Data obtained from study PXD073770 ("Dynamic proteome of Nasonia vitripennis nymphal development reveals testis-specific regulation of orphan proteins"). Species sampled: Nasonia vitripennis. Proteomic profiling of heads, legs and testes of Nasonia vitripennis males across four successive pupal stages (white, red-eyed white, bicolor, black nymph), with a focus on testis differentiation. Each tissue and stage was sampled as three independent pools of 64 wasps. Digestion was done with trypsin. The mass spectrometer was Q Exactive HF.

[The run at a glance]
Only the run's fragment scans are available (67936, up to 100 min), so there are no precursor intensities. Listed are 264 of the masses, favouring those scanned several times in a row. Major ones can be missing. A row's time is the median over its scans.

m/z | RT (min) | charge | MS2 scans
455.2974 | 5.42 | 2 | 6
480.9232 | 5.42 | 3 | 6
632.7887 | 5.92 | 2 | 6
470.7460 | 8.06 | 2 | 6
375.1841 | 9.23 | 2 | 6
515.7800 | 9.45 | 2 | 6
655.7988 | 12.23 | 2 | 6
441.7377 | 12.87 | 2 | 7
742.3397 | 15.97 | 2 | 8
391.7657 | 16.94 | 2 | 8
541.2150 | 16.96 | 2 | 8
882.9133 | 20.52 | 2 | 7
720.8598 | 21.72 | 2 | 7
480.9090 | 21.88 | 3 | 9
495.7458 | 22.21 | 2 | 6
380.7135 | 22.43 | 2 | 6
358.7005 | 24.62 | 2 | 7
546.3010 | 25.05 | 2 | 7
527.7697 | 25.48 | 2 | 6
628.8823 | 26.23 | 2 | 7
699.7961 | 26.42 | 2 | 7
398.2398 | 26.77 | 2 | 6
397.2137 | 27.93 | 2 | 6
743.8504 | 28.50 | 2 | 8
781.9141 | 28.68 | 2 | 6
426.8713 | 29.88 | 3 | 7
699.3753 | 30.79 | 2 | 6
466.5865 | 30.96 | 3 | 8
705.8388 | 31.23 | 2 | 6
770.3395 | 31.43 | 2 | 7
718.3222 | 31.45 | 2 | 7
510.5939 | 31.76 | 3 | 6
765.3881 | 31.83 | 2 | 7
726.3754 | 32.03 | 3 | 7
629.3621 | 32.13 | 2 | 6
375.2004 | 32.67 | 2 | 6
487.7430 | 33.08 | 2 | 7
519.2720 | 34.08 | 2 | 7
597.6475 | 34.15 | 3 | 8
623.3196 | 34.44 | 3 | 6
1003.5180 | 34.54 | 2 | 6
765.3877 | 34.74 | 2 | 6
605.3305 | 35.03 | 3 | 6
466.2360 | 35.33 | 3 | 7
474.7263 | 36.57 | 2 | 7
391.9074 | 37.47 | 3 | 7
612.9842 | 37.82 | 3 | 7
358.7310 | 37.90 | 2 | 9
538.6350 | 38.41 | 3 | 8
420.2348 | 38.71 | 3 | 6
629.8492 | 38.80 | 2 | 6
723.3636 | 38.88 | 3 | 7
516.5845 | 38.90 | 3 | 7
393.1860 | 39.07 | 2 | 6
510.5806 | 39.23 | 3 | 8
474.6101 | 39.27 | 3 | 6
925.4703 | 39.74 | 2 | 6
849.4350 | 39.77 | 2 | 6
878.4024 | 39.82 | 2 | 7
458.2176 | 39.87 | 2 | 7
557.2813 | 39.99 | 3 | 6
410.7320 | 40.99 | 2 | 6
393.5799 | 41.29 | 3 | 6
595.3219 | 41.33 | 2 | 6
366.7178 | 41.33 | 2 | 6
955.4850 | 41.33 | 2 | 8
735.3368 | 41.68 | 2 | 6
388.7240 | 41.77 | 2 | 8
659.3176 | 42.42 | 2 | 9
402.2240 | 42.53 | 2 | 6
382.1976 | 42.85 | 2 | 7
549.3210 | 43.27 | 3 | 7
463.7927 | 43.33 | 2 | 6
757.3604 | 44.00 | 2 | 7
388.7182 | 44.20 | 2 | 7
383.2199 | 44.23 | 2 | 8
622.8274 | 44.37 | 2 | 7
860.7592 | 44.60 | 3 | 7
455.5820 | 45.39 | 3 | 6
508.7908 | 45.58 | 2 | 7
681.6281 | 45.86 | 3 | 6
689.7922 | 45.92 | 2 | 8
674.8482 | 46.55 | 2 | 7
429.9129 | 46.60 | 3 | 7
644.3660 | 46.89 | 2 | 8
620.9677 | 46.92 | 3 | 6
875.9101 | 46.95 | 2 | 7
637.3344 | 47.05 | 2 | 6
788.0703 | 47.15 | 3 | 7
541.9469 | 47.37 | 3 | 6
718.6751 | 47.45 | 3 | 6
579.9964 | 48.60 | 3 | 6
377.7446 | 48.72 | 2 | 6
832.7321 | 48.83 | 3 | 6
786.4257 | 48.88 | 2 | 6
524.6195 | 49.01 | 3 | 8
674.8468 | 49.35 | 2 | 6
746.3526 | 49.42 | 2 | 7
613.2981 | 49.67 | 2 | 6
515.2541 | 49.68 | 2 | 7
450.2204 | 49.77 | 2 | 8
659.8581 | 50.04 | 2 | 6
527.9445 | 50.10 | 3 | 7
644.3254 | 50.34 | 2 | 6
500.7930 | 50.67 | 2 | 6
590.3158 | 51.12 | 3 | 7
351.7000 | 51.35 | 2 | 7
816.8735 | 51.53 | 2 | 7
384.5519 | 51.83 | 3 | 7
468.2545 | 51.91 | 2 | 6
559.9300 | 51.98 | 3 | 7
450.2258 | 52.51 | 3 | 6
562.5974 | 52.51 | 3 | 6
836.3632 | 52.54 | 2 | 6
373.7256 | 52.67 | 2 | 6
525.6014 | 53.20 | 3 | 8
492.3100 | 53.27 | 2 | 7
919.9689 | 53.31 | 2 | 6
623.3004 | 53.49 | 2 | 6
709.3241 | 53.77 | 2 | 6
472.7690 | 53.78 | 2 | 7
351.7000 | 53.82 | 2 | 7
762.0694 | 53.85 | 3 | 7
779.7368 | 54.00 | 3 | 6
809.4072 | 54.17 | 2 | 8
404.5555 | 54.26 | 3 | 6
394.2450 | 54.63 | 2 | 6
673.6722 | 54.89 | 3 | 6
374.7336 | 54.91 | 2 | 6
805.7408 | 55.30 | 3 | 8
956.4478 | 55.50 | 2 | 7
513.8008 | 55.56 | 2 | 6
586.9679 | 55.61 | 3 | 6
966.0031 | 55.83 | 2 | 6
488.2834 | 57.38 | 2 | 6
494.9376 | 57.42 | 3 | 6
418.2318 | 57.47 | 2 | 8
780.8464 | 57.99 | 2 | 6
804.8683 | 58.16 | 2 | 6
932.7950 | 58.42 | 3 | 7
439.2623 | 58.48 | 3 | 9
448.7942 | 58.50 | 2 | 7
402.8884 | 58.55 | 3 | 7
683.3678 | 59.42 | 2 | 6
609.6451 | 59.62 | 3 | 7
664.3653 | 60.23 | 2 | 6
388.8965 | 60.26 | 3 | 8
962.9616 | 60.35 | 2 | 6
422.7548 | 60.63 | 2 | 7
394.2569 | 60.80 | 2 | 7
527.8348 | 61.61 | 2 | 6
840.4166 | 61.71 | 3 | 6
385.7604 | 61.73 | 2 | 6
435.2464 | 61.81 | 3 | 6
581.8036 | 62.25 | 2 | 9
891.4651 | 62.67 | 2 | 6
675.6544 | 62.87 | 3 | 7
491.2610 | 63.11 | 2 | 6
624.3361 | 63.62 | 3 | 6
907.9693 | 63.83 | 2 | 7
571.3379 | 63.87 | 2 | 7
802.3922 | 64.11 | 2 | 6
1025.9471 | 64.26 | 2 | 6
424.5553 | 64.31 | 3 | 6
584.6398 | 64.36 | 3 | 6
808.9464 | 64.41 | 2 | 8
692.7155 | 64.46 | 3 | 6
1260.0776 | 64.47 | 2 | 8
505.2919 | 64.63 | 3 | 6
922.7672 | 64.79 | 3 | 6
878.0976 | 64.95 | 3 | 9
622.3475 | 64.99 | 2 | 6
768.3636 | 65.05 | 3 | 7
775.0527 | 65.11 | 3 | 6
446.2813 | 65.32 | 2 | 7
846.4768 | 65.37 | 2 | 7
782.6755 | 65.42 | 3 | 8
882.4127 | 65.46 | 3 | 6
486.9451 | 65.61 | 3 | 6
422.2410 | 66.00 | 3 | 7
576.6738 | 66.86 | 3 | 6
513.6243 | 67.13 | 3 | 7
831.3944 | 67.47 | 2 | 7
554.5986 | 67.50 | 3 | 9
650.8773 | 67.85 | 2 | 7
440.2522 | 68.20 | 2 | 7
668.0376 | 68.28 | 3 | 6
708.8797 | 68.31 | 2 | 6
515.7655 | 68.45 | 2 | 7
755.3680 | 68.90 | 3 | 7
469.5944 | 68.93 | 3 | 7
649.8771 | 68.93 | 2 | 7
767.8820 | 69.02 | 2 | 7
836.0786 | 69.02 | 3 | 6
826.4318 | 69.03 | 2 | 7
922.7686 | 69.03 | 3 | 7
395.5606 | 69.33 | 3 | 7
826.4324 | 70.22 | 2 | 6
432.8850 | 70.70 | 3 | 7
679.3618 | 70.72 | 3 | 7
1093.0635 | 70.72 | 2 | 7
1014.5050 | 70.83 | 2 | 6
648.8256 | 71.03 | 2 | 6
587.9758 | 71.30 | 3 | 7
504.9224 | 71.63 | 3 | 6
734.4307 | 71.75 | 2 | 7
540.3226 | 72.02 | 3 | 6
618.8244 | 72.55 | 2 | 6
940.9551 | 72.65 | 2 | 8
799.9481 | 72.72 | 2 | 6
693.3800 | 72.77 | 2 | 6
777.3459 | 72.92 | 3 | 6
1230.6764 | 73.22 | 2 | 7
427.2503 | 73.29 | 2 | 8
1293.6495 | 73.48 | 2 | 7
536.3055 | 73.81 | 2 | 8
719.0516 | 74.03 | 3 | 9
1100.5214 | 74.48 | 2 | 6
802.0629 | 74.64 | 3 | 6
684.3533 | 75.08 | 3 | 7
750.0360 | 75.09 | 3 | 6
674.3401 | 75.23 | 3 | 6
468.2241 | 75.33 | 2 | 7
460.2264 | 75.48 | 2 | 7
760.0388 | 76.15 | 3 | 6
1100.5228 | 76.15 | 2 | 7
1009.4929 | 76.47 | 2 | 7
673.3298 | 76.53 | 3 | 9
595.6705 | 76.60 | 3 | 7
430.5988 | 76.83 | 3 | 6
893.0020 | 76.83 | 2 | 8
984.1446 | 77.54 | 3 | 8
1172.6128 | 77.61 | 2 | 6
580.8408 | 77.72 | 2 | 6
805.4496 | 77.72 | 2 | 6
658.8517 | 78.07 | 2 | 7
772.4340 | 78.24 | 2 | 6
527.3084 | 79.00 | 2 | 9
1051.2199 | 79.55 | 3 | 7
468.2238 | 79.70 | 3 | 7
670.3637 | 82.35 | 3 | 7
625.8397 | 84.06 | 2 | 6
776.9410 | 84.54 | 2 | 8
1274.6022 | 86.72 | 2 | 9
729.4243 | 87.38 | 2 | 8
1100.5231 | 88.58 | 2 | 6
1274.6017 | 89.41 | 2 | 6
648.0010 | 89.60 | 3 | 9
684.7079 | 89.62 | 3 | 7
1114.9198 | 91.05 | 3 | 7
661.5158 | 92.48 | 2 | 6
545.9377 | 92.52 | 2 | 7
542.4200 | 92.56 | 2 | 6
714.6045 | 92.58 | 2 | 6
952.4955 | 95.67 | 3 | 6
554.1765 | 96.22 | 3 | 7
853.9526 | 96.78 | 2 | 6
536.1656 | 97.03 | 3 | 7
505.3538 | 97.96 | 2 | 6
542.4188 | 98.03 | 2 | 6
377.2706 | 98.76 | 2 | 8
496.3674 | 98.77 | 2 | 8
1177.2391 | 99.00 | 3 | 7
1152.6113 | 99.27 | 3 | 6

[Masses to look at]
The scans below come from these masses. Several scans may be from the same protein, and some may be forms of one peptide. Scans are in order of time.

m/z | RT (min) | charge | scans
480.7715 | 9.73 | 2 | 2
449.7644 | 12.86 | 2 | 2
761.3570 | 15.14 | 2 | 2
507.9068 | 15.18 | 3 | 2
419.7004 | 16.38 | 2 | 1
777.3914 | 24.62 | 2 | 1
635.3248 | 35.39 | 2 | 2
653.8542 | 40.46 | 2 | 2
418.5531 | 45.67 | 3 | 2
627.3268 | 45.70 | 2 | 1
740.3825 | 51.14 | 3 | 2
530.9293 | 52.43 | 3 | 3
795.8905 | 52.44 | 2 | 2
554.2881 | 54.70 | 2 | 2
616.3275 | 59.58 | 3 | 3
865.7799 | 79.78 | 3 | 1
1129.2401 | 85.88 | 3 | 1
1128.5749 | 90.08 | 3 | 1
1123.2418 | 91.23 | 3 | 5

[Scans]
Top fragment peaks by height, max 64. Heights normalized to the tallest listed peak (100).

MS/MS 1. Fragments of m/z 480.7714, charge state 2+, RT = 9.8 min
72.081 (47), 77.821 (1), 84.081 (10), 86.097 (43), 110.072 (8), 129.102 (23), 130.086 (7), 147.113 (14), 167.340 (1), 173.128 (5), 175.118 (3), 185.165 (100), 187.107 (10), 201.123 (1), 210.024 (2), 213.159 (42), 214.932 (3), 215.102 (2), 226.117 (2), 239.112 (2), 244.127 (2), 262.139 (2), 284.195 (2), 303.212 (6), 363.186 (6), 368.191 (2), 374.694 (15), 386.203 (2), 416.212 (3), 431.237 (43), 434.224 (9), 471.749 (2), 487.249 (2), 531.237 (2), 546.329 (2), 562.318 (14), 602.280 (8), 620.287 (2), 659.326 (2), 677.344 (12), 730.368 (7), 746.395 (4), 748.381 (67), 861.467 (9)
Candidates, best first:
1. VLADKATDK	99%
Protein: Dihydrolipoyl dehydrogenase (A0A7M7G3F1)
Identified fragments: 185.165 = a2; 748.381 = y7; 72.081 = immonium V; 86.097 = immonium L/I; 431.237 = y8++; 213.159 = b2; 129.102 = y1-H2O; 374.694 = y7++; 147.113 = y1; 562.318 = y5; 677.344 = y6; 84.081 = immonium K-NH3; 861.467 = y8; 434.224 = y4; 130.086 = y1-NH3; 730.368 = y7-H2O; 363.186 = y3; 416.212 = y4-H2O; 386.203 = ADKA internal; 262.139 = y2; 284.195 = b3; 244.127 = y2-H2O

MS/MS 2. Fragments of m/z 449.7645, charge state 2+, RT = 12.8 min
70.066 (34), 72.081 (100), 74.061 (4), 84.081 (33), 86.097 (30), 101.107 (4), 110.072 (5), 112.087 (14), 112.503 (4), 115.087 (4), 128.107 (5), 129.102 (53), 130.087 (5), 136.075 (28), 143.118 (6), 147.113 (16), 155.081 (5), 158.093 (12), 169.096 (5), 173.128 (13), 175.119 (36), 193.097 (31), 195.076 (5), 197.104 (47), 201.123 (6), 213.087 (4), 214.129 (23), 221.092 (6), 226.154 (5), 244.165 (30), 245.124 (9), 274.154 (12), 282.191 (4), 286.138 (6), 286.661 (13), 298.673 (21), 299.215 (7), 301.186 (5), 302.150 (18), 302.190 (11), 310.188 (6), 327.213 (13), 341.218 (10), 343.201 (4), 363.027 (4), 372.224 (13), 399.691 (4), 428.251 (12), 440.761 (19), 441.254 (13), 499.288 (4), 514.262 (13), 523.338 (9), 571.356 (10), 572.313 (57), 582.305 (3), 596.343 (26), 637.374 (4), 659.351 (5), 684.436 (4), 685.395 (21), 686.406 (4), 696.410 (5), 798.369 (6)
Candidates, best first:
1. GRIPVNSR	98%
Protein: Dihydrolipoyl dehydrogenase (A0A7M7G3F1)
Identified fragments: 72.081 = immonium V; 572.313 = y5; 197.104 = b2-NH3; 175.119 = y1; 70.066 = immonium P; 86.097 = immonium L/I; 214.129 = b2; 685.395 = y6; 440.761 = parent-H2O++; 112.087 = immonium R-NH3; 327.213 = b3; 441.254 = parent-NH3++; 286.661 = y5++; 158.093 = y1-NH3; 245.124 = y2-NH3; 523.338 = b5; 299.215 = a3; 310.188 = b3-NH3; 637.374 = b6; 343.201 = y6++

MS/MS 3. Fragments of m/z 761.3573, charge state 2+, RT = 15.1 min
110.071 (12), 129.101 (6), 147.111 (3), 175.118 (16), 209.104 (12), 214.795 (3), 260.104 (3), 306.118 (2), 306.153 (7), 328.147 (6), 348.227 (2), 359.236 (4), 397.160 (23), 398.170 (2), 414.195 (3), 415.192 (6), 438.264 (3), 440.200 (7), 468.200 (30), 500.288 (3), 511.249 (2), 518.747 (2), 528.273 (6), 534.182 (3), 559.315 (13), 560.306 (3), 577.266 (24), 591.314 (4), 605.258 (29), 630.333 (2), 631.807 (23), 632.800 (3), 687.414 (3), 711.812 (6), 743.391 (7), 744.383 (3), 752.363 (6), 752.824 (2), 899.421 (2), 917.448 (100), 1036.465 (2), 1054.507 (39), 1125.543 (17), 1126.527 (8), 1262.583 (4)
Candidates, best first:
1. VC(cam)HAHPTC(cam)AEALR	99%
Protein: Dihydrolipoyl dehydrogenase (A0A7M7G3F1)
Identified fragments: 917.448 = y8; 1054.507 = y9; 468.200 = b4; 605.258 = b5; 577.266 = a5; 631.807 = y11++; 397.160 = b3; 1125.543 = y10; 175.118 = y1; 559.315 = y5; 110.071 = immonium H; 209.104 = HA internal; 306.153 = AHP internal; 711.812 = y12++; 1262.583 = y11; 359.236 = y3; 260.104 = b2; 752.824 = parent-NH3++; 518.747 = y9-H2O++; 899.421 = y8-H2O

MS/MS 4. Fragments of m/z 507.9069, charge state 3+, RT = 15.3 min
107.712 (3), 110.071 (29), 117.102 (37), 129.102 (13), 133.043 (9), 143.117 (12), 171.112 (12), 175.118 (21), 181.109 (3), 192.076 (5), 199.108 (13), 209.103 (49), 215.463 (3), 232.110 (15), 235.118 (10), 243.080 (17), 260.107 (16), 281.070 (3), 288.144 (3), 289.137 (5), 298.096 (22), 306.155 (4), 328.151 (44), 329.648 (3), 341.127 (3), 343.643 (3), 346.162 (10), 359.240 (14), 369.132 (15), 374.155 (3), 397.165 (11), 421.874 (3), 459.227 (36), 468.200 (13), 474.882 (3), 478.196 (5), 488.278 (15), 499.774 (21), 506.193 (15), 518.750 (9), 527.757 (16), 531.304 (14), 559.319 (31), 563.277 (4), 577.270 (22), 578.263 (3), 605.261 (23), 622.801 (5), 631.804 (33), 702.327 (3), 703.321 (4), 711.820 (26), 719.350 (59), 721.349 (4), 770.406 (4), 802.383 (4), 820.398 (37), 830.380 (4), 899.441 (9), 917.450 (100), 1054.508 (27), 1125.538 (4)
Same neutral mass as scan 3, at another charge and at about the same time. Recurring here: that scan's y1, y3, y5, y8, y9, y10, y11++ and y12++.
Candidates, best first:
1. VC(cam)HAHPTC(cam)AEALR	99%
Protein: Dihydrolipoyl dehydrogenase (A0A7M7G3F1)
Identified fragments: 917.450 = y8; 719.350 = y6; 209.103 = HA internal; 820.398 = y7; 459.227 = y8++; 631.804 = y11++; 559.319 = y5; 110.071 = immonium H; 1054.508 = y9; 711.820 = y12++; 605.261 = b5; 298.096 = C(cam)H internal; 175.118 = y1; 260.107 = b2; 527.757 = y9++; 232.110 = a2; 369.132 = C(cam)HA internal; 506.193 = C(cam)HAH internal; 488.278 = y4; 359.240 = y3; 468.200 = b4; 199.108 = PT internal; 171.112 = PT-CO internal; 397.165 = b3; 346.162 = HAH internal; 235.118 = HP internal; 518.750 = y9-H2O++; 133.043 = immonium C(cam); 899.441 = y8-H2O; 622.801 = y11-H2O++; 306.155 = AHP internal; 802.383 = y7-H2O; 563.277 = y10++; 1125.538 = y10; 474.882 = y12+++; 181.109 = HA-CO internal

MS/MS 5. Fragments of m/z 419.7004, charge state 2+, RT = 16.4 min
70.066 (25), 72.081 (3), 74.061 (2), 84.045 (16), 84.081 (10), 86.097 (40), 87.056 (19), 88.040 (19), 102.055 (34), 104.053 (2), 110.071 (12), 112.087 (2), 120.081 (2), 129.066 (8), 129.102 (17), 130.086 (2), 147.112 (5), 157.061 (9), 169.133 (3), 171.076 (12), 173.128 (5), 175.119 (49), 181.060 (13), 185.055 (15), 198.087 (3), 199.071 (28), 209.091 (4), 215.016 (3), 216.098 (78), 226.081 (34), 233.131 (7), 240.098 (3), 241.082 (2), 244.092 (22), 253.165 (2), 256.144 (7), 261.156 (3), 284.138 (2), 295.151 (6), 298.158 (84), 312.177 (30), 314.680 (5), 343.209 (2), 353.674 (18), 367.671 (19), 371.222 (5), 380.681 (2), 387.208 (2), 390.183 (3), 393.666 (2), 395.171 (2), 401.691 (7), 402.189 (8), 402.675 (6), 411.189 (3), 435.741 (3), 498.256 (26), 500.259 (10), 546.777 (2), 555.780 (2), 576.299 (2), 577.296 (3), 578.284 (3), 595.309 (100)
Candidates, best first: unidentified

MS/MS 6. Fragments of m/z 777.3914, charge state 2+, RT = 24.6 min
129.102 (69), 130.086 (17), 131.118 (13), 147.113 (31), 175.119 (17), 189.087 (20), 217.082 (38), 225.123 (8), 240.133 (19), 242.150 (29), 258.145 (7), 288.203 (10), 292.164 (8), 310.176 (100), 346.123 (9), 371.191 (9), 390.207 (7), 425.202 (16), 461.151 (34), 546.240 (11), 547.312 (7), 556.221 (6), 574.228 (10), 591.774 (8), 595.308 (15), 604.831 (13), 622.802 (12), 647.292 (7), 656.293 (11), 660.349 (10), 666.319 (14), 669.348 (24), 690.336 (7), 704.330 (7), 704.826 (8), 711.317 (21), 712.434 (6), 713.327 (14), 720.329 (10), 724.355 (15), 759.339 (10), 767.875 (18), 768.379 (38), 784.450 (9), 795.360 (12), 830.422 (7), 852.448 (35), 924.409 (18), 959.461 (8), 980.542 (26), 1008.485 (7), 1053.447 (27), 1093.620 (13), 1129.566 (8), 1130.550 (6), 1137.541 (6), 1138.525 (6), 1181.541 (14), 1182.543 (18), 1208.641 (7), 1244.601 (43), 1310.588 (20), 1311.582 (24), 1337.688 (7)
Candidates, best first:
1. SEEDLKKEGIDYK	99%
Protein: Dihydrolipoyl dehydrogenase (A0A7M7G3F1)
Identified fragments: 310.176 = y2; 129.102 = y1-H2O; 1244.601 = b11; 768.379 = parent-H2O++; 217.082 = b2; 852.448 = y7; 461.151 = b4; 147.113 = y1; 980.542 = y8; 669.348 = y11++; 189.087 = a2; 240.133 = KE-H2O internal; 130.086 = y1-NH3; 425.202 = y3; 724.355 = y6; 595.308 = y5; 604.831 = y10++; 1093.620 = y9; 622.802 = b11++; 546.240 = a5; 660.349 = y11-H2O++; 574.228 = b5; 346.123 = b3; 959.461 = b8; 704.826 = b12++ isotope; 1129.566 = b10; 292.164 = y2-H2O; 1208.641 = y10; 547.312 = y9++; 258.145 = KE internal; 830.422 = b7; 1337.688 = y11; 704.330 = b12++; 556.221 = b5-H2O
Likely also present: IQEKEEEFENTR (2+), giving 175.119 = y1; 242.150 = b2; 371.191 = b3; 390.207 = y3; 666.319 = y5; 795.360 = y6; 924.409 = y7; 1053.447 = y8; 1181.541 = y9; 1310.588 = y10

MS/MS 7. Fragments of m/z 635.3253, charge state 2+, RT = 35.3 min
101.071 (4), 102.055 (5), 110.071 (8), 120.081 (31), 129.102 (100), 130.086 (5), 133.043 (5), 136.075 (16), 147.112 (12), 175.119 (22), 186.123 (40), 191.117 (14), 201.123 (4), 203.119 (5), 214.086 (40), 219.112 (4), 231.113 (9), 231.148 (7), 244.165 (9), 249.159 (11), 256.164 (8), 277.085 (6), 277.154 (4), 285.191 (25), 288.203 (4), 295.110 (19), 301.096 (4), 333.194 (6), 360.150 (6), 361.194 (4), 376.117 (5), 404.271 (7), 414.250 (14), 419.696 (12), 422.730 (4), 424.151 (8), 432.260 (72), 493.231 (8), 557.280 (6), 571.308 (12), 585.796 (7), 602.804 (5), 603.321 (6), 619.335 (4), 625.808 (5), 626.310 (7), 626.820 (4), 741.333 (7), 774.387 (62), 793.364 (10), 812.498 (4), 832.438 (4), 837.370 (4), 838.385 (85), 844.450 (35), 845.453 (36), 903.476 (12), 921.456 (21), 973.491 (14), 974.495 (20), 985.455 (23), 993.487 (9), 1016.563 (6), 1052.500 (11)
Candidates, best first:
1. VGKFPFM(ox)ANSR	99%
Protein: Dihydrolipoyl dehydrogenase (A0A7M7G3F1)
Identified fragments: 129.102 = a2; 838.385 = y7; 432.260 = b4; 774.387 = y7-CH4SO; 186.123 = GK internal; 120.081 = immonium F; 285.191 = b3; 985.455 = y8; 175.119 = y1; 921.456 = y8-CH4SO; 414.250 = b4-H2O; 419.696 = y7++; 493.231 = y8++; 741.333 = y6; 333.194 = GKF internal; 603.321 = parent-CH4SO++; 557.280 = y9++
Likely also present: FM(ox)EPQTETIR (2+), giving 288.203 = y2; 295.110 = b2; 424.151 = b3; 619.335 = y5; 844.450 = y7; 973.491 = y8

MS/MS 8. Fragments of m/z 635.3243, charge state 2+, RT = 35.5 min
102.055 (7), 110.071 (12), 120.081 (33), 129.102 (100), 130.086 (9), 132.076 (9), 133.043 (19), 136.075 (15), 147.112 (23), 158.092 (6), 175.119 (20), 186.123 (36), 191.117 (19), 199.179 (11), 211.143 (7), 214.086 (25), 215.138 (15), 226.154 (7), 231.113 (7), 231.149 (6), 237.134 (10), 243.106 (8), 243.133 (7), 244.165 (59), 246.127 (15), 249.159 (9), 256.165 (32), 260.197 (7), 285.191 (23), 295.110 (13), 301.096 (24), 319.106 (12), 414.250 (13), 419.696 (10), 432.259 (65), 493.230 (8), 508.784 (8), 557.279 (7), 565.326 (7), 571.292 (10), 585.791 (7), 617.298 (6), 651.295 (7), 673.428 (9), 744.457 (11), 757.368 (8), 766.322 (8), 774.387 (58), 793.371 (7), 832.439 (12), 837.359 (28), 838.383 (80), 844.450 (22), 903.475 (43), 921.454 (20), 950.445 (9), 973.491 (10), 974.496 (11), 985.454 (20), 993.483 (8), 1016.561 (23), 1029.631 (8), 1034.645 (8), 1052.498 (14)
Same precursor as scan 7 and at about the same time. The peaks in common include scan 7's b3, b4, y1, y7, y7++, y8, y8++ and y9++.
Candidates, best first:
1. VGKFPFM(ox)ANSR	99%
Protein: Dihydrolipoyl dehydrogenase (A0A7M7G3F1)
Identified fragments: 129.102 = a2; 838.383 = y7; 432.259 = b4; 774.387 = y7-CH4SO; 120.081 = immonium F; 285.191 = b3; 921.454 = y8-CH4SO; 175.119 = y1; 985.454 = y8; 414.250 = b4-H2O; 419.696 = y7++; 493.230 = y8++; 585.791 = y10++; 557.279 = y9++; 158.092 = y1-NH3

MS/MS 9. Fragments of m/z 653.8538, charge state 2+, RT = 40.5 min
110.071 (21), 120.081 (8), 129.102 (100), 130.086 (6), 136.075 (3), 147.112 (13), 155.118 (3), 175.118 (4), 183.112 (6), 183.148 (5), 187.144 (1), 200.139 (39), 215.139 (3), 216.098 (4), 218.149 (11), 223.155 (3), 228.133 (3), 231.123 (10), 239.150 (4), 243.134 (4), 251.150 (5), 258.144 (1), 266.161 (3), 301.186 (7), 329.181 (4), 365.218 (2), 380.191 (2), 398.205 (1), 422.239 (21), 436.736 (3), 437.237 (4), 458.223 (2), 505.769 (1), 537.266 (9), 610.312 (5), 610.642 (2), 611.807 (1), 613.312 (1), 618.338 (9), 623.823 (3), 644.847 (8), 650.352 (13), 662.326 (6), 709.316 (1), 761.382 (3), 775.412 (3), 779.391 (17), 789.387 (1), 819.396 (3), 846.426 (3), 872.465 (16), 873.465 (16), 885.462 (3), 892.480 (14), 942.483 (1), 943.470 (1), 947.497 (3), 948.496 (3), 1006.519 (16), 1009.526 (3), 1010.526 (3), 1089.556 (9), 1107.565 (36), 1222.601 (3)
Candidates, best first:
1. AKTNLEIDGFAK	99%
Protein: Dihydrolipoyl dehydrogenase (A0A7M7G3F1)
Identified fragments: 129.102 = y1-H2O; 200.139 = b2; 1107.565 = y10; 422.239 = y4; 779.391 = y7; 1006.519 = y9; 892.480 = y8; 147.112 = y1; 650.352 = y6; 218.149 = y2; 537.266 = y5; 1089.556 = b10; 618.338 = y11++; 120.081 = immonium F; 644.847 = parent-H2O++; 301.186 = b3; 130.086 = y1-NH3; 183.112 = b2-NH3; 216.098 = TN internal; 243.134 = LE internal; 329.181 = b6++; 215.139 = LE-CO internal; 761.382 = y7-H2O; 885.462 = b8; 228.133 = NL internal; 458.223 = TNLE internal; 365.218 = y3; 942.483 = b9; 398.205 = b4-NH3
Likely also present: KHLEINPDHPIMENLR (3+), giving 175.118 = y1; 266.161 = b2; 662.326 = y5; 775.412 = y6; 872.465 = y7; 947.497 = b8; 1009.526 = y8

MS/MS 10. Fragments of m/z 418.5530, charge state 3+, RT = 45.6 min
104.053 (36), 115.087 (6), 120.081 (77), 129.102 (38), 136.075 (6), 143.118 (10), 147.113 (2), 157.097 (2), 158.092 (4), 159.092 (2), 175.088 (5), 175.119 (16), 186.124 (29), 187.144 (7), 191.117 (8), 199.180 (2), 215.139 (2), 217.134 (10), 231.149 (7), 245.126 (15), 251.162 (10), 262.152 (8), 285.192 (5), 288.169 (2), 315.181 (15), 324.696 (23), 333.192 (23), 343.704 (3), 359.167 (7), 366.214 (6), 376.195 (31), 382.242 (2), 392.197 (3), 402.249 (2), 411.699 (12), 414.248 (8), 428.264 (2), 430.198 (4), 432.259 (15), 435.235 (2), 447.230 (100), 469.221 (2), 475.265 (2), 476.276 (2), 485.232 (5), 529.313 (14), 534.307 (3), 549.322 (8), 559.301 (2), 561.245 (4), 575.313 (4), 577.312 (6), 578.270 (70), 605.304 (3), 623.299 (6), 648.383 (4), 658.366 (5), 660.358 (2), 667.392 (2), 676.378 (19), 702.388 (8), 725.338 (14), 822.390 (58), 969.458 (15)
Compared with scan 8, this peptide measures about 16.00 Da lighter. Shared peaks include that scan's b3, b4 and y1. Moved by the same mass, divided by the ion's charge: that scan's y7 to 822.390, y7++ to 411.699, y8 to 969.458, y8++ to 485.232.
Candidates, best first:
1. VGKFPFMANSR	99%
Protein: Dihydrolipoyl dehydrogenase (A0A7M7G3F1)
Identified fragments: 447.230 = y4; 120.081 = immonium F; 578.270 = y5; 822.390 = y7; 129.102 = a2; 104.053 = immonium M; 376.195 = y3; 186.124 = GK internal; 333.192 = GKF internal; 676.378 = b6; 175.119 = y1; 969.458 = y8; 245.126 = y2-NH3; 432.259 = b4; 725.338 = y6; 529.313 = b5; 411.699 = y7++; 262.152 = y2; 414.248 = b4-H2O; 359.167 = y3-NH3; 658.366 = b6-H2O; 485.232 = y8++; 285.192 = b3; 561.245 = y5-NH3; 158.092 = y1-NH3; 648.383 = a6; 392.197 = FPF internal; 157.097 = b2

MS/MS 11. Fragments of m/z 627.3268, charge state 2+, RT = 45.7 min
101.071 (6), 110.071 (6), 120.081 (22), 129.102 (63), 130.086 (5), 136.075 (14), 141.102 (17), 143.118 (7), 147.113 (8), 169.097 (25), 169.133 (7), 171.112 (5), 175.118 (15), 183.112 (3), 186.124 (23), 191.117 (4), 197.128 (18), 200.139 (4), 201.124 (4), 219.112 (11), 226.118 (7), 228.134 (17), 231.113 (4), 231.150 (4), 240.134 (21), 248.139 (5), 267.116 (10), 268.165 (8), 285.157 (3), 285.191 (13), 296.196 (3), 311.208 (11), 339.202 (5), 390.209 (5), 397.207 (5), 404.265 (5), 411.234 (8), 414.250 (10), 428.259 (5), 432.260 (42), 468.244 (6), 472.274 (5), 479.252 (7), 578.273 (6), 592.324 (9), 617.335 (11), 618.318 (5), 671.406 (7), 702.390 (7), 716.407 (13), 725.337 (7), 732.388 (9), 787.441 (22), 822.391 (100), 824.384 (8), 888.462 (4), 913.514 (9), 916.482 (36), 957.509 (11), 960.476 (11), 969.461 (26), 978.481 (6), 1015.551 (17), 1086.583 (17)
The same neutral mass as scan 10, at another charge and at about the same time. Shared peaks include scan 10's b3, b4, y1, y5, y6, y7 and y8.
Candidates, best first:
1. VGKFPFMANSR	99%
Protein: Dihydrolipoyl dehydrogenase (A0A7M7G3F1)
Identified fragments: 822.391 = y7; 129.102 = a2; 432.260 = b4; 969.461 = y8; 120.081 = immonium F; 175.118 = y1; 285.191 = b3; 414.250 = b4-H2O; 268.165 = b3-NH3; 725.337 = y6; 578.273 = y5; 618.318 = parent-H2O++; 404.265 = a4
Likely also present: APAVEAVNLTGGR (2+), giving 169.097 = b2; 240.134 = b3; 339.202 = b4; 390.209 = y4; 468.244 = b5; 617.335 = y6; 716.407 = y7; 787.441 = y8; 916.482 = y9; 1015.551 = y10; 1086.583 = y11

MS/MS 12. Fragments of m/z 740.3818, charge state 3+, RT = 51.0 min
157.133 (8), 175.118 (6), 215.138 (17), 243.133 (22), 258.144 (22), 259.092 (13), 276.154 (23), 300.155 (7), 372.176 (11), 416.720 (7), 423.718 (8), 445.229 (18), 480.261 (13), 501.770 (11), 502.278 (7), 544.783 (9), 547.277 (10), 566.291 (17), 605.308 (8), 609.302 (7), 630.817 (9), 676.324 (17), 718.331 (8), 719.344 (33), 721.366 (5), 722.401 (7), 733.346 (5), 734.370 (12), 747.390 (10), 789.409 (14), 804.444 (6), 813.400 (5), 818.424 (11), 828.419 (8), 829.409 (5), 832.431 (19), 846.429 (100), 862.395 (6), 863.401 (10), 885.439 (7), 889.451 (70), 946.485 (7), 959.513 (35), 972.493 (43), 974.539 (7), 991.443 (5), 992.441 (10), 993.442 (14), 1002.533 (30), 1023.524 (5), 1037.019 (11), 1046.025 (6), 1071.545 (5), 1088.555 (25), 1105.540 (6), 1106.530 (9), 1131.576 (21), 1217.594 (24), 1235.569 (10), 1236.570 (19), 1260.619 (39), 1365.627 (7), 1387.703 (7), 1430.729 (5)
Candidates, best first:
1. RPYTSNLGLEEIGIERDEK	99%
Protein: Dihydrolipoyl dehydrogenase (A0A7M7G3F1)
Identified fragments: 846.429 = y7; 889.451 = b8; 972.493 = b17++; 1260.619 = b11; 959.513 = y8; 719.344 = b6; 1002.533 = b9; 1088.555 = y9; 1217.594 = y10; 276.154 = y2; 243.133 = LE internal; 258.144 = y2-H2O; 1131.576 = b10; 832.431 = b7; 445.229 = b8++; 215.138 = LE-CO internal; 676.324 = y5; 566.291 = b10++; 789.409 = y6; 259.092 = EE internal; 480.261 = y8++; 734.370 = parent-H2O+++; 372.176 = LEE internal; 501.770 = b9++; 1037.019 = b18++; 547.277 = y4; 544.783 = y9++; 630.817 = b11++; 605.308 = b5; 828.419 = y7-H2O; 423.718 = y7++; 416.720 = b7++; 609.302 = y10++; 974.539 = a9; 1387.703 = y12; 300.155 = GLE internal; 829.409 = y7-NH3; 1430.729 = b13

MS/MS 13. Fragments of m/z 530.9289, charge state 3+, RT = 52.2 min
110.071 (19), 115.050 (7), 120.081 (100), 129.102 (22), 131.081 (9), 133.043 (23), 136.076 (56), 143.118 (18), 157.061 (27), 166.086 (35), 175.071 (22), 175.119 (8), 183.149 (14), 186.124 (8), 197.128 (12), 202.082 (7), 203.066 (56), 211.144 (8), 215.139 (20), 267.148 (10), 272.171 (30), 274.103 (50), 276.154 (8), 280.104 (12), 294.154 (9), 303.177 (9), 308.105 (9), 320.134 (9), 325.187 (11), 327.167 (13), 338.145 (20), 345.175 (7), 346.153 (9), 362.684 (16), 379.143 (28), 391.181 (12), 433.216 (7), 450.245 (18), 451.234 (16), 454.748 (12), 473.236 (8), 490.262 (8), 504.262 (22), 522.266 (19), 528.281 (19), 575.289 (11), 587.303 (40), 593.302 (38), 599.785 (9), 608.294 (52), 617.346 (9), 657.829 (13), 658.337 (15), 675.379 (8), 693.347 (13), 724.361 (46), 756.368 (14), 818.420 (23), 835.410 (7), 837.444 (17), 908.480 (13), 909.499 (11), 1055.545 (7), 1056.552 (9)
Candidates, best first:
1. EAHLAAYC(cam)GKPINF	99%
Protein: Dihydrolipoyl dehydrogenase (A0A7M7G3F1)
Identified fragments: 120.081 = immonium F; 136.076 = immonium Y; 593.302 = b6; 166.086 = y1; 133.043 = immonium C(cam); 504.262 = b5-H2O; 338.145 = b3; 522.266 = b5; 110.071 = immonium H; 451.234 = b4; 756.368 = b7; 575.289 = b6-H2O; 325.187 = PIN internal; 320.134 = b3-H2O; 346.153 = C(cam)GK internal; 599.785 = b11++; 490.262 = y4; 675.379 = y6; 473.236 = y4-NH3; 835.410 = y7; 433.216 = b4-H2O
Likely also present: SDAVC(cam)FAIHHFAGR (3+), giving 175.119 = y1; 203.066 = b2; 274.103 = b3; 303.177 = y3; 450.245 = y4; 587.303 = y5; 724.361 = y6; 837.444 = y7; 908.480 = y8; 1055.545 = y9

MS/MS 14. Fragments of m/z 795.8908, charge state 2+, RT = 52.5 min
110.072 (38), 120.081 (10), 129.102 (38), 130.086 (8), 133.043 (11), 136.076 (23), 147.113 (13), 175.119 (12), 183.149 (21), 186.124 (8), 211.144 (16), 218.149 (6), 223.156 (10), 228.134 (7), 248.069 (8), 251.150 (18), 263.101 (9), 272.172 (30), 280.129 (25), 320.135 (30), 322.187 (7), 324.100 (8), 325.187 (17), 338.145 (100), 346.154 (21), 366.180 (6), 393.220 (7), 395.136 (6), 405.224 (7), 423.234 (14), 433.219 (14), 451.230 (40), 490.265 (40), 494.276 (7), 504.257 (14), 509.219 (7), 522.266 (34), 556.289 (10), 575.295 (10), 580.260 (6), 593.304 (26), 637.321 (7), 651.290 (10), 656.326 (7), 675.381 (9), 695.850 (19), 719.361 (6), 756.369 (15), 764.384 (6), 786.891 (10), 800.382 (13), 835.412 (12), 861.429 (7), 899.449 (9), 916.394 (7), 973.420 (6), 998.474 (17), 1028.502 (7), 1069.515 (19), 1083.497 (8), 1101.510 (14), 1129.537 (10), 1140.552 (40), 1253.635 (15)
Same neutral mass as scan 13, in a different charge state and at about the same time. Recurring here: that scan's b3, b4, b5, b6, b7, y4, y6 and y7.
Candidates, best first:
1. EAHLAAYC(cam)GKPINF	99%
Protein: Dihydrolipoyl dehydrogenase (A0A7M7G3F1)
Identified fragments: 338.145 = b3; 490.265 = y4; 1140.552 = y10; 451.230 = b4; 110.072 = immonium H; 522.266 = b5; 320.135 = b3-H2O; 593.304 = b6; 280.129 = y2; 136.076 = immonium Y; 346.154 = C(cam)GK internal; 183.149 = PI-CO internal; 1069.515 = y9; 695.850 = y12++; 251.150 = HL internal; 325.187 = PIN internal; 998.474 = y8; 211.144 = PI internal; 1253.635 = y11; 756.369 = b7; 433.219 = b4-H2O; 423.234 = a4; 504.257 = b5-H2O; 1101.510 = b10; 835.412 = y7; 133.043 = immonium C(cam); 786.891 = parent-H2O++; 223.156 = HL-CO internal; 120.081 = immonium F; 575.295 = b6-H2O; 263.101 = y2-NH3; 675.381 = y6; 1083.497 = b10-H2O; 186.124 = GK internal; 324.100 = YC(cam) internal; 322.187 = AHL internal; 916.394 = b8; 509.219 = YC(cam)GK internal; 228.134 = IN internal; 656.326 = b12++; 973.420 = b9; 395.136 = AYC(cam) internal

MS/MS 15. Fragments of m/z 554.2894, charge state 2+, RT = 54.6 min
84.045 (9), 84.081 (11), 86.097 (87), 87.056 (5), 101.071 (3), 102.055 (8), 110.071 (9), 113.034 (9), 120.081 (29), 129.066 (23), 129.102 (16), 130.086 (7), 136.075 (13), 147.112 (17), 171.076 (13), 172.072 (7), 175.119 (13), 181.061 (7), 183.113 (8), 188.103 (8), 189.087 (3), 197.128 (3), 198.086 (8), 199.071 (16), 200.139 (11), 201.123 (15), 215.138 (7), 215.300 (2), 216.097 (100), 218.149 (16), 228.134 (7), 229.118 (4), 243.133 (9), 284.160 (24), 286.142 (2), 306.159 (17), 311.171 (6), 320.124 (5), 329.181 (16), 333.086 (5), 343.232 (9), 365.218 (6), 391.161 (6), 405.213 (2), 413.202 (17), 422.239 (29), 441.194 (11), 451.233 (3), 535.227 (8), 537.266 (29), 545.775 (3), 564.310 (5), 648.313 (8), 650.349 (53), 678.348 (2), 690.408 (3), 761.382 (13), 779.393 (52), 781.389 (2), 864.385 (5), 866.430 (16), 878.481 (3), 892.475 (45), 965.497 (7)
Compared with scan 9, the neutral mass is about 199.13 Da lighter. Recurring here: scan 9's y1, y2, y3, y4, y5, y6, y7 and y8.
Candidates, best first:
1. TNLEIDGFAK	99%
Protein: Dihydrolipoyl dehydrogenase (A0A7M7G3F1)
Identified fragments: 216.097 = b2; 86.097 = immonium L/I; 650.349 = y6; 779.393 = y7; 892.475 = y8; 422.239 = y4; 537.266 = y5; 120.081 = immonium F; 147.112 = y1; 129.102 = y1-H2O; 218.149 = y2; 199.071 = b2-NH3; 329.181 = b3; 201.123 = y2-NH3; 761.382 = y7-H2O; 441.194 = b4-NH3; 200.139 = y2-H2O; 84.081 = immonium K-NH3; 84.045 = immonium E-H2O; 243.133 = LE internal; 102.055 = immonium E; 188.103 = a2; 198.086 = b2-H2O; 228.134 = NL internal; 130.086 = y1-NH3; 215.138 = LE-CO internal; 391.161 = DGFA internal; 365.218 = y3; 311.171 = b3-H2O; 87.056 = immonium N; 320.124 = DGF internal; 229.118 = ID internal; 545.775 = parent-NH3++; 286.142 = IDG internal; 405.213 = y4-NH3

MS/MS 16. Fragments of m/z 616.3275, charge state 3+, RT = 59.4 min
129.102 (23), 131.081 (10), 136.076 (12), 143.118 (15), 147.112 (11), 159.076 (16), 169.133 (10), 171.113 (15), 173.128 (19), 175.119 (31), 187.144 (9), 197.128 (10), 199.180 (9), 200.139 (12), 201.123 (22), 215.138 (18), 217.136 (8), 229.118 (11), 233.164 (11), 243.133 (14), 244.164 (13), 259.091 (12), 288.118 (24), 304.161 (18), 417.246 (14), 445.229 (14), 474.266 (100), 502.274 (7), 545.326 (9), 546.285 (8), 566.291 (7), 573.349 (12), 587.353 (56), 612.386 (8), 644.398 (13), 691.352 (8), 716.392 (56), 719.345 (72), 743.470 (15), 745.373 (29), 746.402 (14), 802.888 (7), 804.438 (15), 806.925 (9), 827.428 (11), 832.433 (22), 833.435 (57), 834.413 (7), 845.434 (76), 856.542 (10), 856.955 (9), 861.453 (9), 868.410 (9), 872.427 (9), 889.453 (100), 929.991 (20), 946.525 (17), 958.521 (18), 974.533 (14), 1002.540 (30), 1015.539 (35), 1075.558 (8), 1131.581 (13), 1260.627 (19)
Compared with scan 12, this peptide measures about 372.16 Da lighter. The peaks in common include scan 12's b6, b7, b8, b8++, b9, b10, b10++ and b11. Moved by the same mass: that scan's y4 to 175.119 (y1 here), y5 to 304.161 (y2 here), y6 to 417.246 (y3 here), y7 to 474.266 (y4 here), y8 to 587.353 (y5 here).
Candidates, best first:
1. RPYTSNLGLEEIGIER	99%
Protein: Dihydrolipoyl dehydrogenase (A0A7M7G3F1)
Identified fragments: 889.453 = b8; 474.266 = y4; 845.434 = y7; 719.345 = b6; 587.353 = y5; 716.392 = y6; 1015.539 = y9; 175.119 = y1; 1002.540 = b9; 832.433 = b7; 1260.627 = b11; 215.138 = LE-CO internal; 304.161 = y2; 958.521 = y8; 171.113 = LG internal; 143.118 = LG-CO internal; 804.438 = a7; 243.133 = LE internal; 417.246 = y3; 445.229 = b8++; 1131.581 = b10; 136.076 = immonium Y; 259.091 = EE internal; 827.428 = y7-H2O; 872.427 = b8-NH3; 861.453 = a8; 691.352 = a6; 566.291 = b10++
Likely also present: SAEISSILEER (2+), giving 159.076 = b2; 288.118 = b3; 546.285 = y4; 746.402 = y6; 833.435 = y7; 946.525 = y8; 1075.558 = y9

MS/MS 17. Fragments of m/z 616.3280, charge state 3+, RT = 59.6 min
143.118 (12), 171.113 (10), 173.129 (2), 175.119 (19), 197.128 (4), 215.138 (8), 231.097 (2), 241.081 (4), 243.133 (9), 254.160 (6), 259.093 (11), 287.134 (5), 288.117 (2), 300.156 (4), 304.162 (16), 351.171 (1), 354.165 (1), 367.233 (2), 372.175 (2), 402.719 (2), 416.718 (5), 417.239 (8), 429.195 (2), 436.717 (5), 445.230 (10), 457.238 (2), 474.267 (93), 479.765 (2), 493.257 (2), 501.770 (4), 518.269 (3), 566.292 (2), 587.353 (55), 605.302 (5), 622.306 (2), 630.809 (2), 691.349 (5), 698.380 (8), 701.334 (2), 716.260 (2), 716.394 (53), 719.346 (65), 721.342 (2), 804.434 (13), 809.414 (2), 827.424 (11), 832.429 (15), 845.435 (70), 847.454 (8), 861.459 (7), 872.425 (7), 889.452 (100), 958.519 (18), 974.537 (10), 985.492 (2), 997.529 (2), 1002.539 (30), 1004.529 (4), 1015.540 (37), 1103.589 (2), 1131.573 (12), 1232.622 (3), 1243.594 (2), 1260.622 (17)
The same precursor as scan 16 and at about the same time. Recurring here: scan 16's y2, y3, y4, y5, y6, y7, y8 and y9.
Candidates, best first:
1. RPYTSNLGLEEIGIER	99%
Protein: Dihydrolipoyl dehydrogenase (A0A7M7G3F1)
Identified fragments: 889.452 = b8; 474.267 = y4; 845.435 = y7; 719.346 = b6; 587.353 = y5; 716.394 = y6; 1015.540 = y9; 1002.539 = b9; 175.119 = y1; 958.519 = y8; 1260.622 = b11; 304.162 = y2; 832.429 = b7; 804.434 = a7; 1131.573 = b10; 143.118 = LG-CO internal; 259.093 = EE internal; 827.424 = y7-H2O; 445.230 = b8++; 974.537 = a9; 171.113 = LG internal; 243.133 = LE internal; 215.138 = LE-CO internal; 417.239 = y3; 698.380 = y6-H2O; 861.459 = a8; 872.425 = b8-NH3; 254.160 = b2; 691.349 = a6; 287.134 = y2-NH3; 416.718 = b7++; 436.717 = b8-NH3++; 605.302 = b5; 501.770 = b9++; 241.081 = EE-H2O internal; 300.156 = GLE internal; 1232.622 = a11; 518.269 = b4; 457.238 = y4-NH3; 566.292 = b10++; 231.097 = EE-CO internal; 429.195 = GLEE internal; 1243.594 = b11-NH3; 493.257 = b9-NH3++; 997.529 = y9-H2O; 622.306 = b11-NH3++; 372.175 = LEE internal; 1103.589 = a10; 630.809 = b11++; 701.334 = b6-H2O; 479.765 = y8++; 351.171 = b6-H2O++; 354.165 = LEE-H2O internal

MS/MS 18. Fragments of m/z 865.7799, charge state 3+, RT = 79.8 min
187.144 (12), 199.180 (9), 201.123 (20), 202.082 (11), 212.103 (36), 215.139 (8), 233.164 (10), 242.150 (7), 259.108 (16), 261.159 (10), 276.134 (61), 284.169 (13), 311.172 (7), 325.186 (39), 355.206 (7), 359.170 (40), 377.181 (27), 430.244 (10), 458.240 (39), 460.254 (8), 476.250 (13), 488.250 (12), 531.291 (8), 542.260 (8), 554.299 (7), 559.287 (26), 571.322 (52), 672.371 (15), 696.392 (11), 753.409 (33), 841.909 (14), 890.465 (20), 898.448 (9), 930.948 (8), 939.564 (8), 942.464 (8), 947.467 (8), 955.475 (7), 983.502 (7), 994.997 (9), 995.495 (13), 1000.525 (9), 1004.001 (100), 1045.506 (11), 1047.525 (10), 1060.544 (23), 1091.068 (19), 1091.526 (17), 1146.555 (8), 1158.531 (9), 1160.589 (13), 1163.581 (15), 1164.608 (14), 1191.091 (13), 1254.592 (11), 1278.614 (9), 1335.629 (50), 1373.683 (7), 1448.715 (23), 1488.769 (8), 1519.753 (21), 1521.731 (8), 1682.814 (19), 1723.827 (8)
Candidates, best first:
1. FQTVIPNIYAIGDC(cam)IHGPMLAHK	99%
Protein: Dihydrolipoyl dehydrogenase (A0A7M7G3F1)
Identified fragments: 1004.001 = y18++; 276.134 = b2; 571.322 = b5-H2O; 1335.629 = y12; 359.170 = b3-H2O; 458.240 = b4-H2O; 325.186 = IPN internal; 212.103 = PN internal; 753.409 = y7; 377.181 = b3; 559.287 = PNIYA internal; 1060.544 = y19++; 1448.715 = y13; 1519.753 = y14; 201.123 = TV internal; 890.465 = y8; 1682.814 = y15; 259.108 = b2-NH3; 672.371 = PNIYAI internal; 1163.581 = y10; 841.909 = y15++; 476.250 = b4; 995.495 = y18-NH3++; 284.169 = y2; 1160.589 = y21++; 488.250 = PNIY internal; 696.392 = y6; 898.448 = y16++; 994.997 = y18-H2O++; 1278.614 = y11; 1146.555 = y10-NH3; 355.206 = y3; 955.475 = y17++; 242.150 = AIG internal

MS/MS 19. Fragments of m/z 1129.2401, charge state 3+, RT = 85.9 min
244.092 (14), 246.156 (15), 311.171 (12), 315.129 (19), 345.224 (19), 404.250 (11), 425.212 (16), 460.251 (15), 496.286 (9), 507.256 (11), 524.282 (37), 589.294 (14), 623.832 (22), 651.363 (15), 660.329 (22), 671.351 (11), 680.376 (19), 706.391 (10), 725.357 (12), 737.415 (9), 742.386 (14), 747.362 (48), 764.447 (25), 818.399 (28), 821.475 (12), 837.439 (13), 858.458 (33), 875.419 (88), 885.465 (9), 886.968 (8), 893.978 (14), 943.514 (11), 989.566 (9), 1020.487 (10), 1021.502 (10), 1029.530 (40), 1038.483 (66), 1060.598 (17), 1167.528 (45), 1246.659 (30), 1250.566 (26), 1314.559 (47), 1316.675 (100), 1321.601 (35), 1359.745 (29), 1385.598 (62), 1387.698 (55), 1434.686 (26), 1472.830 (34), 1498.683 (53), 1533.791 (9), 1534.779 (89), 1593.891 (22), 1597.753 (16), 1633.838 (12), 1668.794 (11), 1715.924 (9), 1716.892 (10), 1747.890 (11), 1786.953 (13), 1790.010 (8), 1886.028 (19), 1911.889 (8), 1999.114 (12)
Candidates, best first:
1. ILGVHMIGPAAGELINEAVLAM(ox)EYGASAEDVAR via the M+2 peak	99%
Protein: Dihydrolipoyl dehydrogenase (A0A7M7G3F1)
Identified fragments: 875.419 = y9; 1038.483 = y10; 1385.598 = y13; 1498.683 = y14; 747.362 = y7; 1314.559 = y12; 1167.528 = y11; 1321.601 = y13-CH4SO; 1472.830 = b15; 858.458 = b17++; 1246.659 = b13; 1359.745 = b14; 818.399 = y8; 1434.686 = y14-CH4SO; 1250.566 = y12-CH4SO; 764.447 = b7; 660.329 = y6; 623.832 = b13++; 1886.028 = b19; 315.129 = NEA internal; 680.376 = b14++; 345.224 = y3; 1060.598 = b11; 1597.753 = y15; 460.251 = y4; 651.363 = b6; 246.156 = y2; 589.294 = y5; 893.978 = b18++; 244.092 = NE internal; 1786.953 = b18; 821.475 = b8; 1999.114 = b20; 943.514 = b19++; 1668.794 = y16; 989.566 = b10; 1715.924 = b17; 885.465 = b18-NH3++; 1911.889 = y18

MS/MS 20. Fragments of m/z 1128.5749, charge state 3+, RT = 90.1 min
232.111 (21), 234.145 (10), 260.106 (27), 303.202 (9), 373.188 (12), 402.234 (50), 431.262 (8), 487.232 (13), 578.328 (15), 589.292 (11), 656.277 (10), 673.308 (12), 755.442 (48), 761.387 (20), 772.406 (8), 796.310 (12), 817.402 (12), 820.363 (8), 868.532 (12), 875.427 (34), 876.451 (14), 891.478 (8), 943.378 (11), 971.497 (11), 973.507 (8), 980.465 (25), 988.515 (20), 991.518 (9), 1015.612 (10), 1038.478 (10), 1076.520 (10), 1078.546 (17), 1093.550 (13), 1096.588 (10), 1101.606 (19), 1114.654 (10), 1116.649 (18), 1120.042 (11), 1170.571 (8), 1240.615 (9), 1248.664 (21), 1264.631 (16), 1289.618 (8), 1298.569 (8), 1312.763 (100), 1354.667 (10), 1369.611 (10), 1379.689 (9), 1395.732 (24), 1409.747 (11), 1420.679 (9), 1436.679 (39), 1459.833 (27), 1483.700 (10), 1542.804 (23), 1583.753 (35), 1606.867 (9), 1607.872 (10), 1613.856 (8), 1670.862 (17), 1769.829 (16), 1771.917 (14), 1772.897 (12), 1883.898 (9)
Candidates, best first:
1. ILGVHM(ox)IGPAAGELINEAVLAMEYGASAEDVAR	60%
2. something else	40%
Protein: Dihydrolipoyl dehydrogenase (A0A7M7G3F1), if the peptide is right
Identified fragments: 875.427 = y9; 589.292 = y5; 1369.611 = y13; 1038.478 = y10; 1298.569 = y12

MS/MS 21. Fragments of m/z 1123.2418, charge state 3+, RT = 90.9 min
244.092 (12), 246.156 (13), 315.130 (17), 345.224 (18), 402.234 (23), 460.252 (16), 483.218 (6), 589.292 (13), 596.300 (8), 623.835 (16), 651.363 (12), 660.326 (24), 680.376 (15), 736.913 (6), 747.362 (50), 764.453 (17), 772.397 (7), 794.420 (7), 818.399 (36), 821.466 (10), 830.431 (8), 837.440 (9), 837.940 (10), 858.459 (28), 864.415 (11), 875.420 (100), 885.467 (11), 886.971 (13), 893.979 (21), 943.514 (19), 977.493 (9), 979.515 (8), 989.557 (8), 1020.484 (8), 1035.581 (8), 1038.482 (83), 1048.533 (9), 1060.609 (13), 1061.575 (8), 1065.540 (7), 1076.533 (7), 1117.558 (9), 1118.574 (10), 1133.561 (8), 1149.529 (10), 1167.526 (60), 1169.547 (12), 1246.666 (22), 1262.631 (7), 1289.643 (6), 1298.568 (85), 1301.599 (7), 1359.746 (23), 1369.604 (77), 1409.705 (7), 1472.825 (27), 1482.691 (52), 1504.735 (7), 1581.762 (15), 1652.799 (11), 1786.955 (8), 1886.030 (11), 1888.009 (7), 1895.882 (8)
Candidates, best first:
1. ILGVHMIGPAAGELINEAVLAMEYGASAEDVAR	99%
Protein: Dihydrolipoyl dehydrogenase (A0A7M7G3F1)
Identified fragments: 875.420 = y9; 1298.568 = y12; 1038.482 = y10; 1369.604 = y13; 1167.526 = y11; 1482.691 = y14; 747.362 = y7; 818.399 = y8; 858.459 = b17++; 1472.825 = b15; 660.326 = y6; 1359.746 = b14; 402.234 = b8-H2O++; 1246.666 = b13; 893.979 = b18++; 943.514 = b19++; 345.224 = y3; 764.453 = b7; 315.130 = NEA internal; 460.252 = y4; 623.835 = b13++; 1581.762 = y15; 680.376 = b14++; 1060.609 = b11; 246.156 = y2; 589.292 = y5; 244.092 = NE internal; 651.363 = b6; 1652.799 = y16; 1886.030 = b19; 885.467 = b18-NH3++; 1149.529 = y11-H2O; 821.466 = b8; 1117.558 = parent-NH3+++; 1020.484 = y10-H2O; 1035.581 = b21++; 1786.955 = b18; 989.557 = b10; 1895.882 = y18; 736.913 = b15++

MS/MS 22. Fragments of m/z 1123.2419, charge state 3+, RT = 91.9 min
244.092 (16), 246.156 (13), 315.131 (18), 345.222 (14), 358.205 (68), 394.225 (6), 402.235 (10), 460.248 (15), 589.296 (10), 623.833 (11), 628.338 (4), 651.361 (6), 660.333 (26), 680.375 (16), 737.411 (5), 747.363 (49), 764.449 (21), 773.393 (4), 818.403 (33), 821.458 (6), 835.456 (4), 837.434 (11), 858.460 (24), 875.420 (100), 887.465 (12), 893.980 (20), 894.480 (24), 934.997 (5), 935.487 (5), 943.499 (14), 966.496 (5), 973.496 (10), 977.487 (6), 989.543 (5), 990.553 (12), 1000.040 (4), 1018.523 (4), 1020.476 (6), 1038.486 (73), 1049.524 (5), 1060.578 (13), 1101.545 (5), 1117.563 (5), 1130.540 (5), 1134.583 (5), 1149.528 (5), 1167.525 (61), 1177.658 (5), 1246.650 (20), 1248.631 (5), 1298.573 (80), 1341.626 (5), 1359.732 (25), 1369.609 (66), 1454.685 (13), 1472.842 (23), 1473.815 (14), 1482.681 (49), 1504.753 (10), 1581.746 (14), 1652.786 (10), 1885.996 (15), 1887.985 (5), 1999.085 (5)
The same precursor as scan 21. Shared peaks include scan 21's y9, y10, y11, y12, y13, y14, y15 and y16.
Candidates, best first:
1. ILGVHMIGPAAGELINEAVLAMEYGASAEDVAR	99%
Protein: Dihydrolipoyl dehydrogenase (A0A7M7G3F1)
Identified fragments: 875.420 = y9; 1298.573 = y12; 1038.486 = y10; 1369.609 = y13; 1167.525 = y11; 1482.681 = y14; 747.363 = y7; 818.403 = y8; 660.333 = y6; 1359.732 = b14; 894.480 = b18++ isotope; 858.460 = b17++; 1472.842 = b15; 764.449 = b7; 893.980 = b18++; 1246.650 = b13; 315.131 = NEA internal; 244.092 = NE internal; 680.375 = b14++; 1885.996 = b19; 460.248 = y4; 345.222 = y3; 943.499 = b19++; 1581.746 = y15; 246.156 = y2; 1060.578 = b11; 623.833 = b13++; 402.235 = b8-H2O++; 1652.786 = y16; 589.296 = y5; 651.361 = b6; 1020.476 = y10-H2O; 821.458 = b8; 989.543 = b10; 1149.528 = y11-H2O; 1999.085 = b20; 934.997 = b19-NH3++; 1117.563 = parent-NH3+++; 1000.040 = b20++

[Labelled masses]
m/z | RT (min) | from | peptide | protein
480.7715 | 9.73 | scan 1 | VLADKATDK | Dihydrolipoyl dehydrogenase (A0A7M7G3F1)
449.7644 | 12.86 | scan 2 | GRIPVNSR | Dihydrolipoyl dehydrogenase (A0A7M7G3F1)
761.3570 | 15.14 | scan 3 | VC(cam)HAHPTC(cam)AEALR | Dihydrolipoyl dehydrogenase (A0A7M7G3F1)
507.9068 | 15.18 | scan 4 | VC(cam)HAHPTC(cam)AEALR | Dihydrolipoyl dehydrogenase (A0A7M7G3F1)
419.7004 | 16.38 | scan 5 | not assigned | -
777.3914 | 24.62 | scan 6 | SEEDLKKEGIDYK | Dihydrolipoyl dehydrogenase (A0A7M7G3F1)
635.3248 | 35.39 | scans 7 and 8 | VGKFPFM(ox)ANSR | Dihydrolipoyl dehydrogenase (A0A7M7G3F1)
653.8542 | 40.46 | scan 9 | AKTNLEIDGFAK | Dihydrolipoyl dehydrogenase (A0A7M7G3F1)
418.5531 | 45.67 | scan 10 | VGKFPFMANSR | Dihydrolipoyl dehydrogenase (A0A7M7G3F1)
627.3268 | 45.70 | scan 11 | VGKFPFMANSR | Dihydrolipoyl dehydrogenase (A0A7M7G3F1)
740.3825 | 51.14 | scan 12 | RPYTSNLGLEEIGIERDEK | Dihydrolipoyl dehydrogenase (A0A7M7G3F1)
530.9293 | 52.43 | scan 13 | EAHLAAYC(cam)GKPINF | Dihydrolipoyl dehydrogenase (A0A7M7G3F1)
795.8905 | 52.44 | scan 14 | EAHLAAYC(cam)GKPINF | Dihydrolipoyl dehydrogenase (A0A7M7G3F1)
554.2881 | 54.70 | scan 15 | TNLEIDGFAK | Dihydrolipoyl dehydrogenase (A0A7M7G3F1)
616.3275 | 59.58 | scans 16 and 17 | RPYTSNLGLEEIGIER | Dihydrolipoyl dehydrogenase (A0A7M7G3F1)
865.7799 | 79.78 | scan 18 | FQTVIPNIYAIGDC(cam)IHGPMLAHK | Dihydrolipoyl dehydrogenase (A0A7M7G3F1)
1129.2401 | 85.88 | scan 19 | ILGVHMIGPAAGELINEAVLAM(ox)EYGASAEDVAR via the M+2 peak | Dihydrolipoyl dehydrogenase (A0A7M7G3F1)
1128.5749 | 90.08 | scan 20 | ILGVHM(ox)IGPAAGELINEAVLAMEYGASAEDVAR (uncertain) | Dihydrolipoyl dehydrogenase (A0A7M7G3F1), if the peptide is right
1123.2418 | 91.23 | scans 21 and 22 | ILGVHMIGPAAGELINEAVLAMEYGASAEDVAR | Dihydrolipoyl dehydrogenase (A0A7M7G3F1)

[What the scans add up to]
- Scans 1, 2, 3, 4, 6, 7, 8, 9, 10, 11, 12, 13, 14, 15, 16, 17, 18, 19, 21 and 22: 12 peptides of Dihydrolipoyl dehydrogenase (A0A7M7G3F1). These scans cover residues 315-364 and 404-508 of its 508 residues. Scan 20 may belong here too.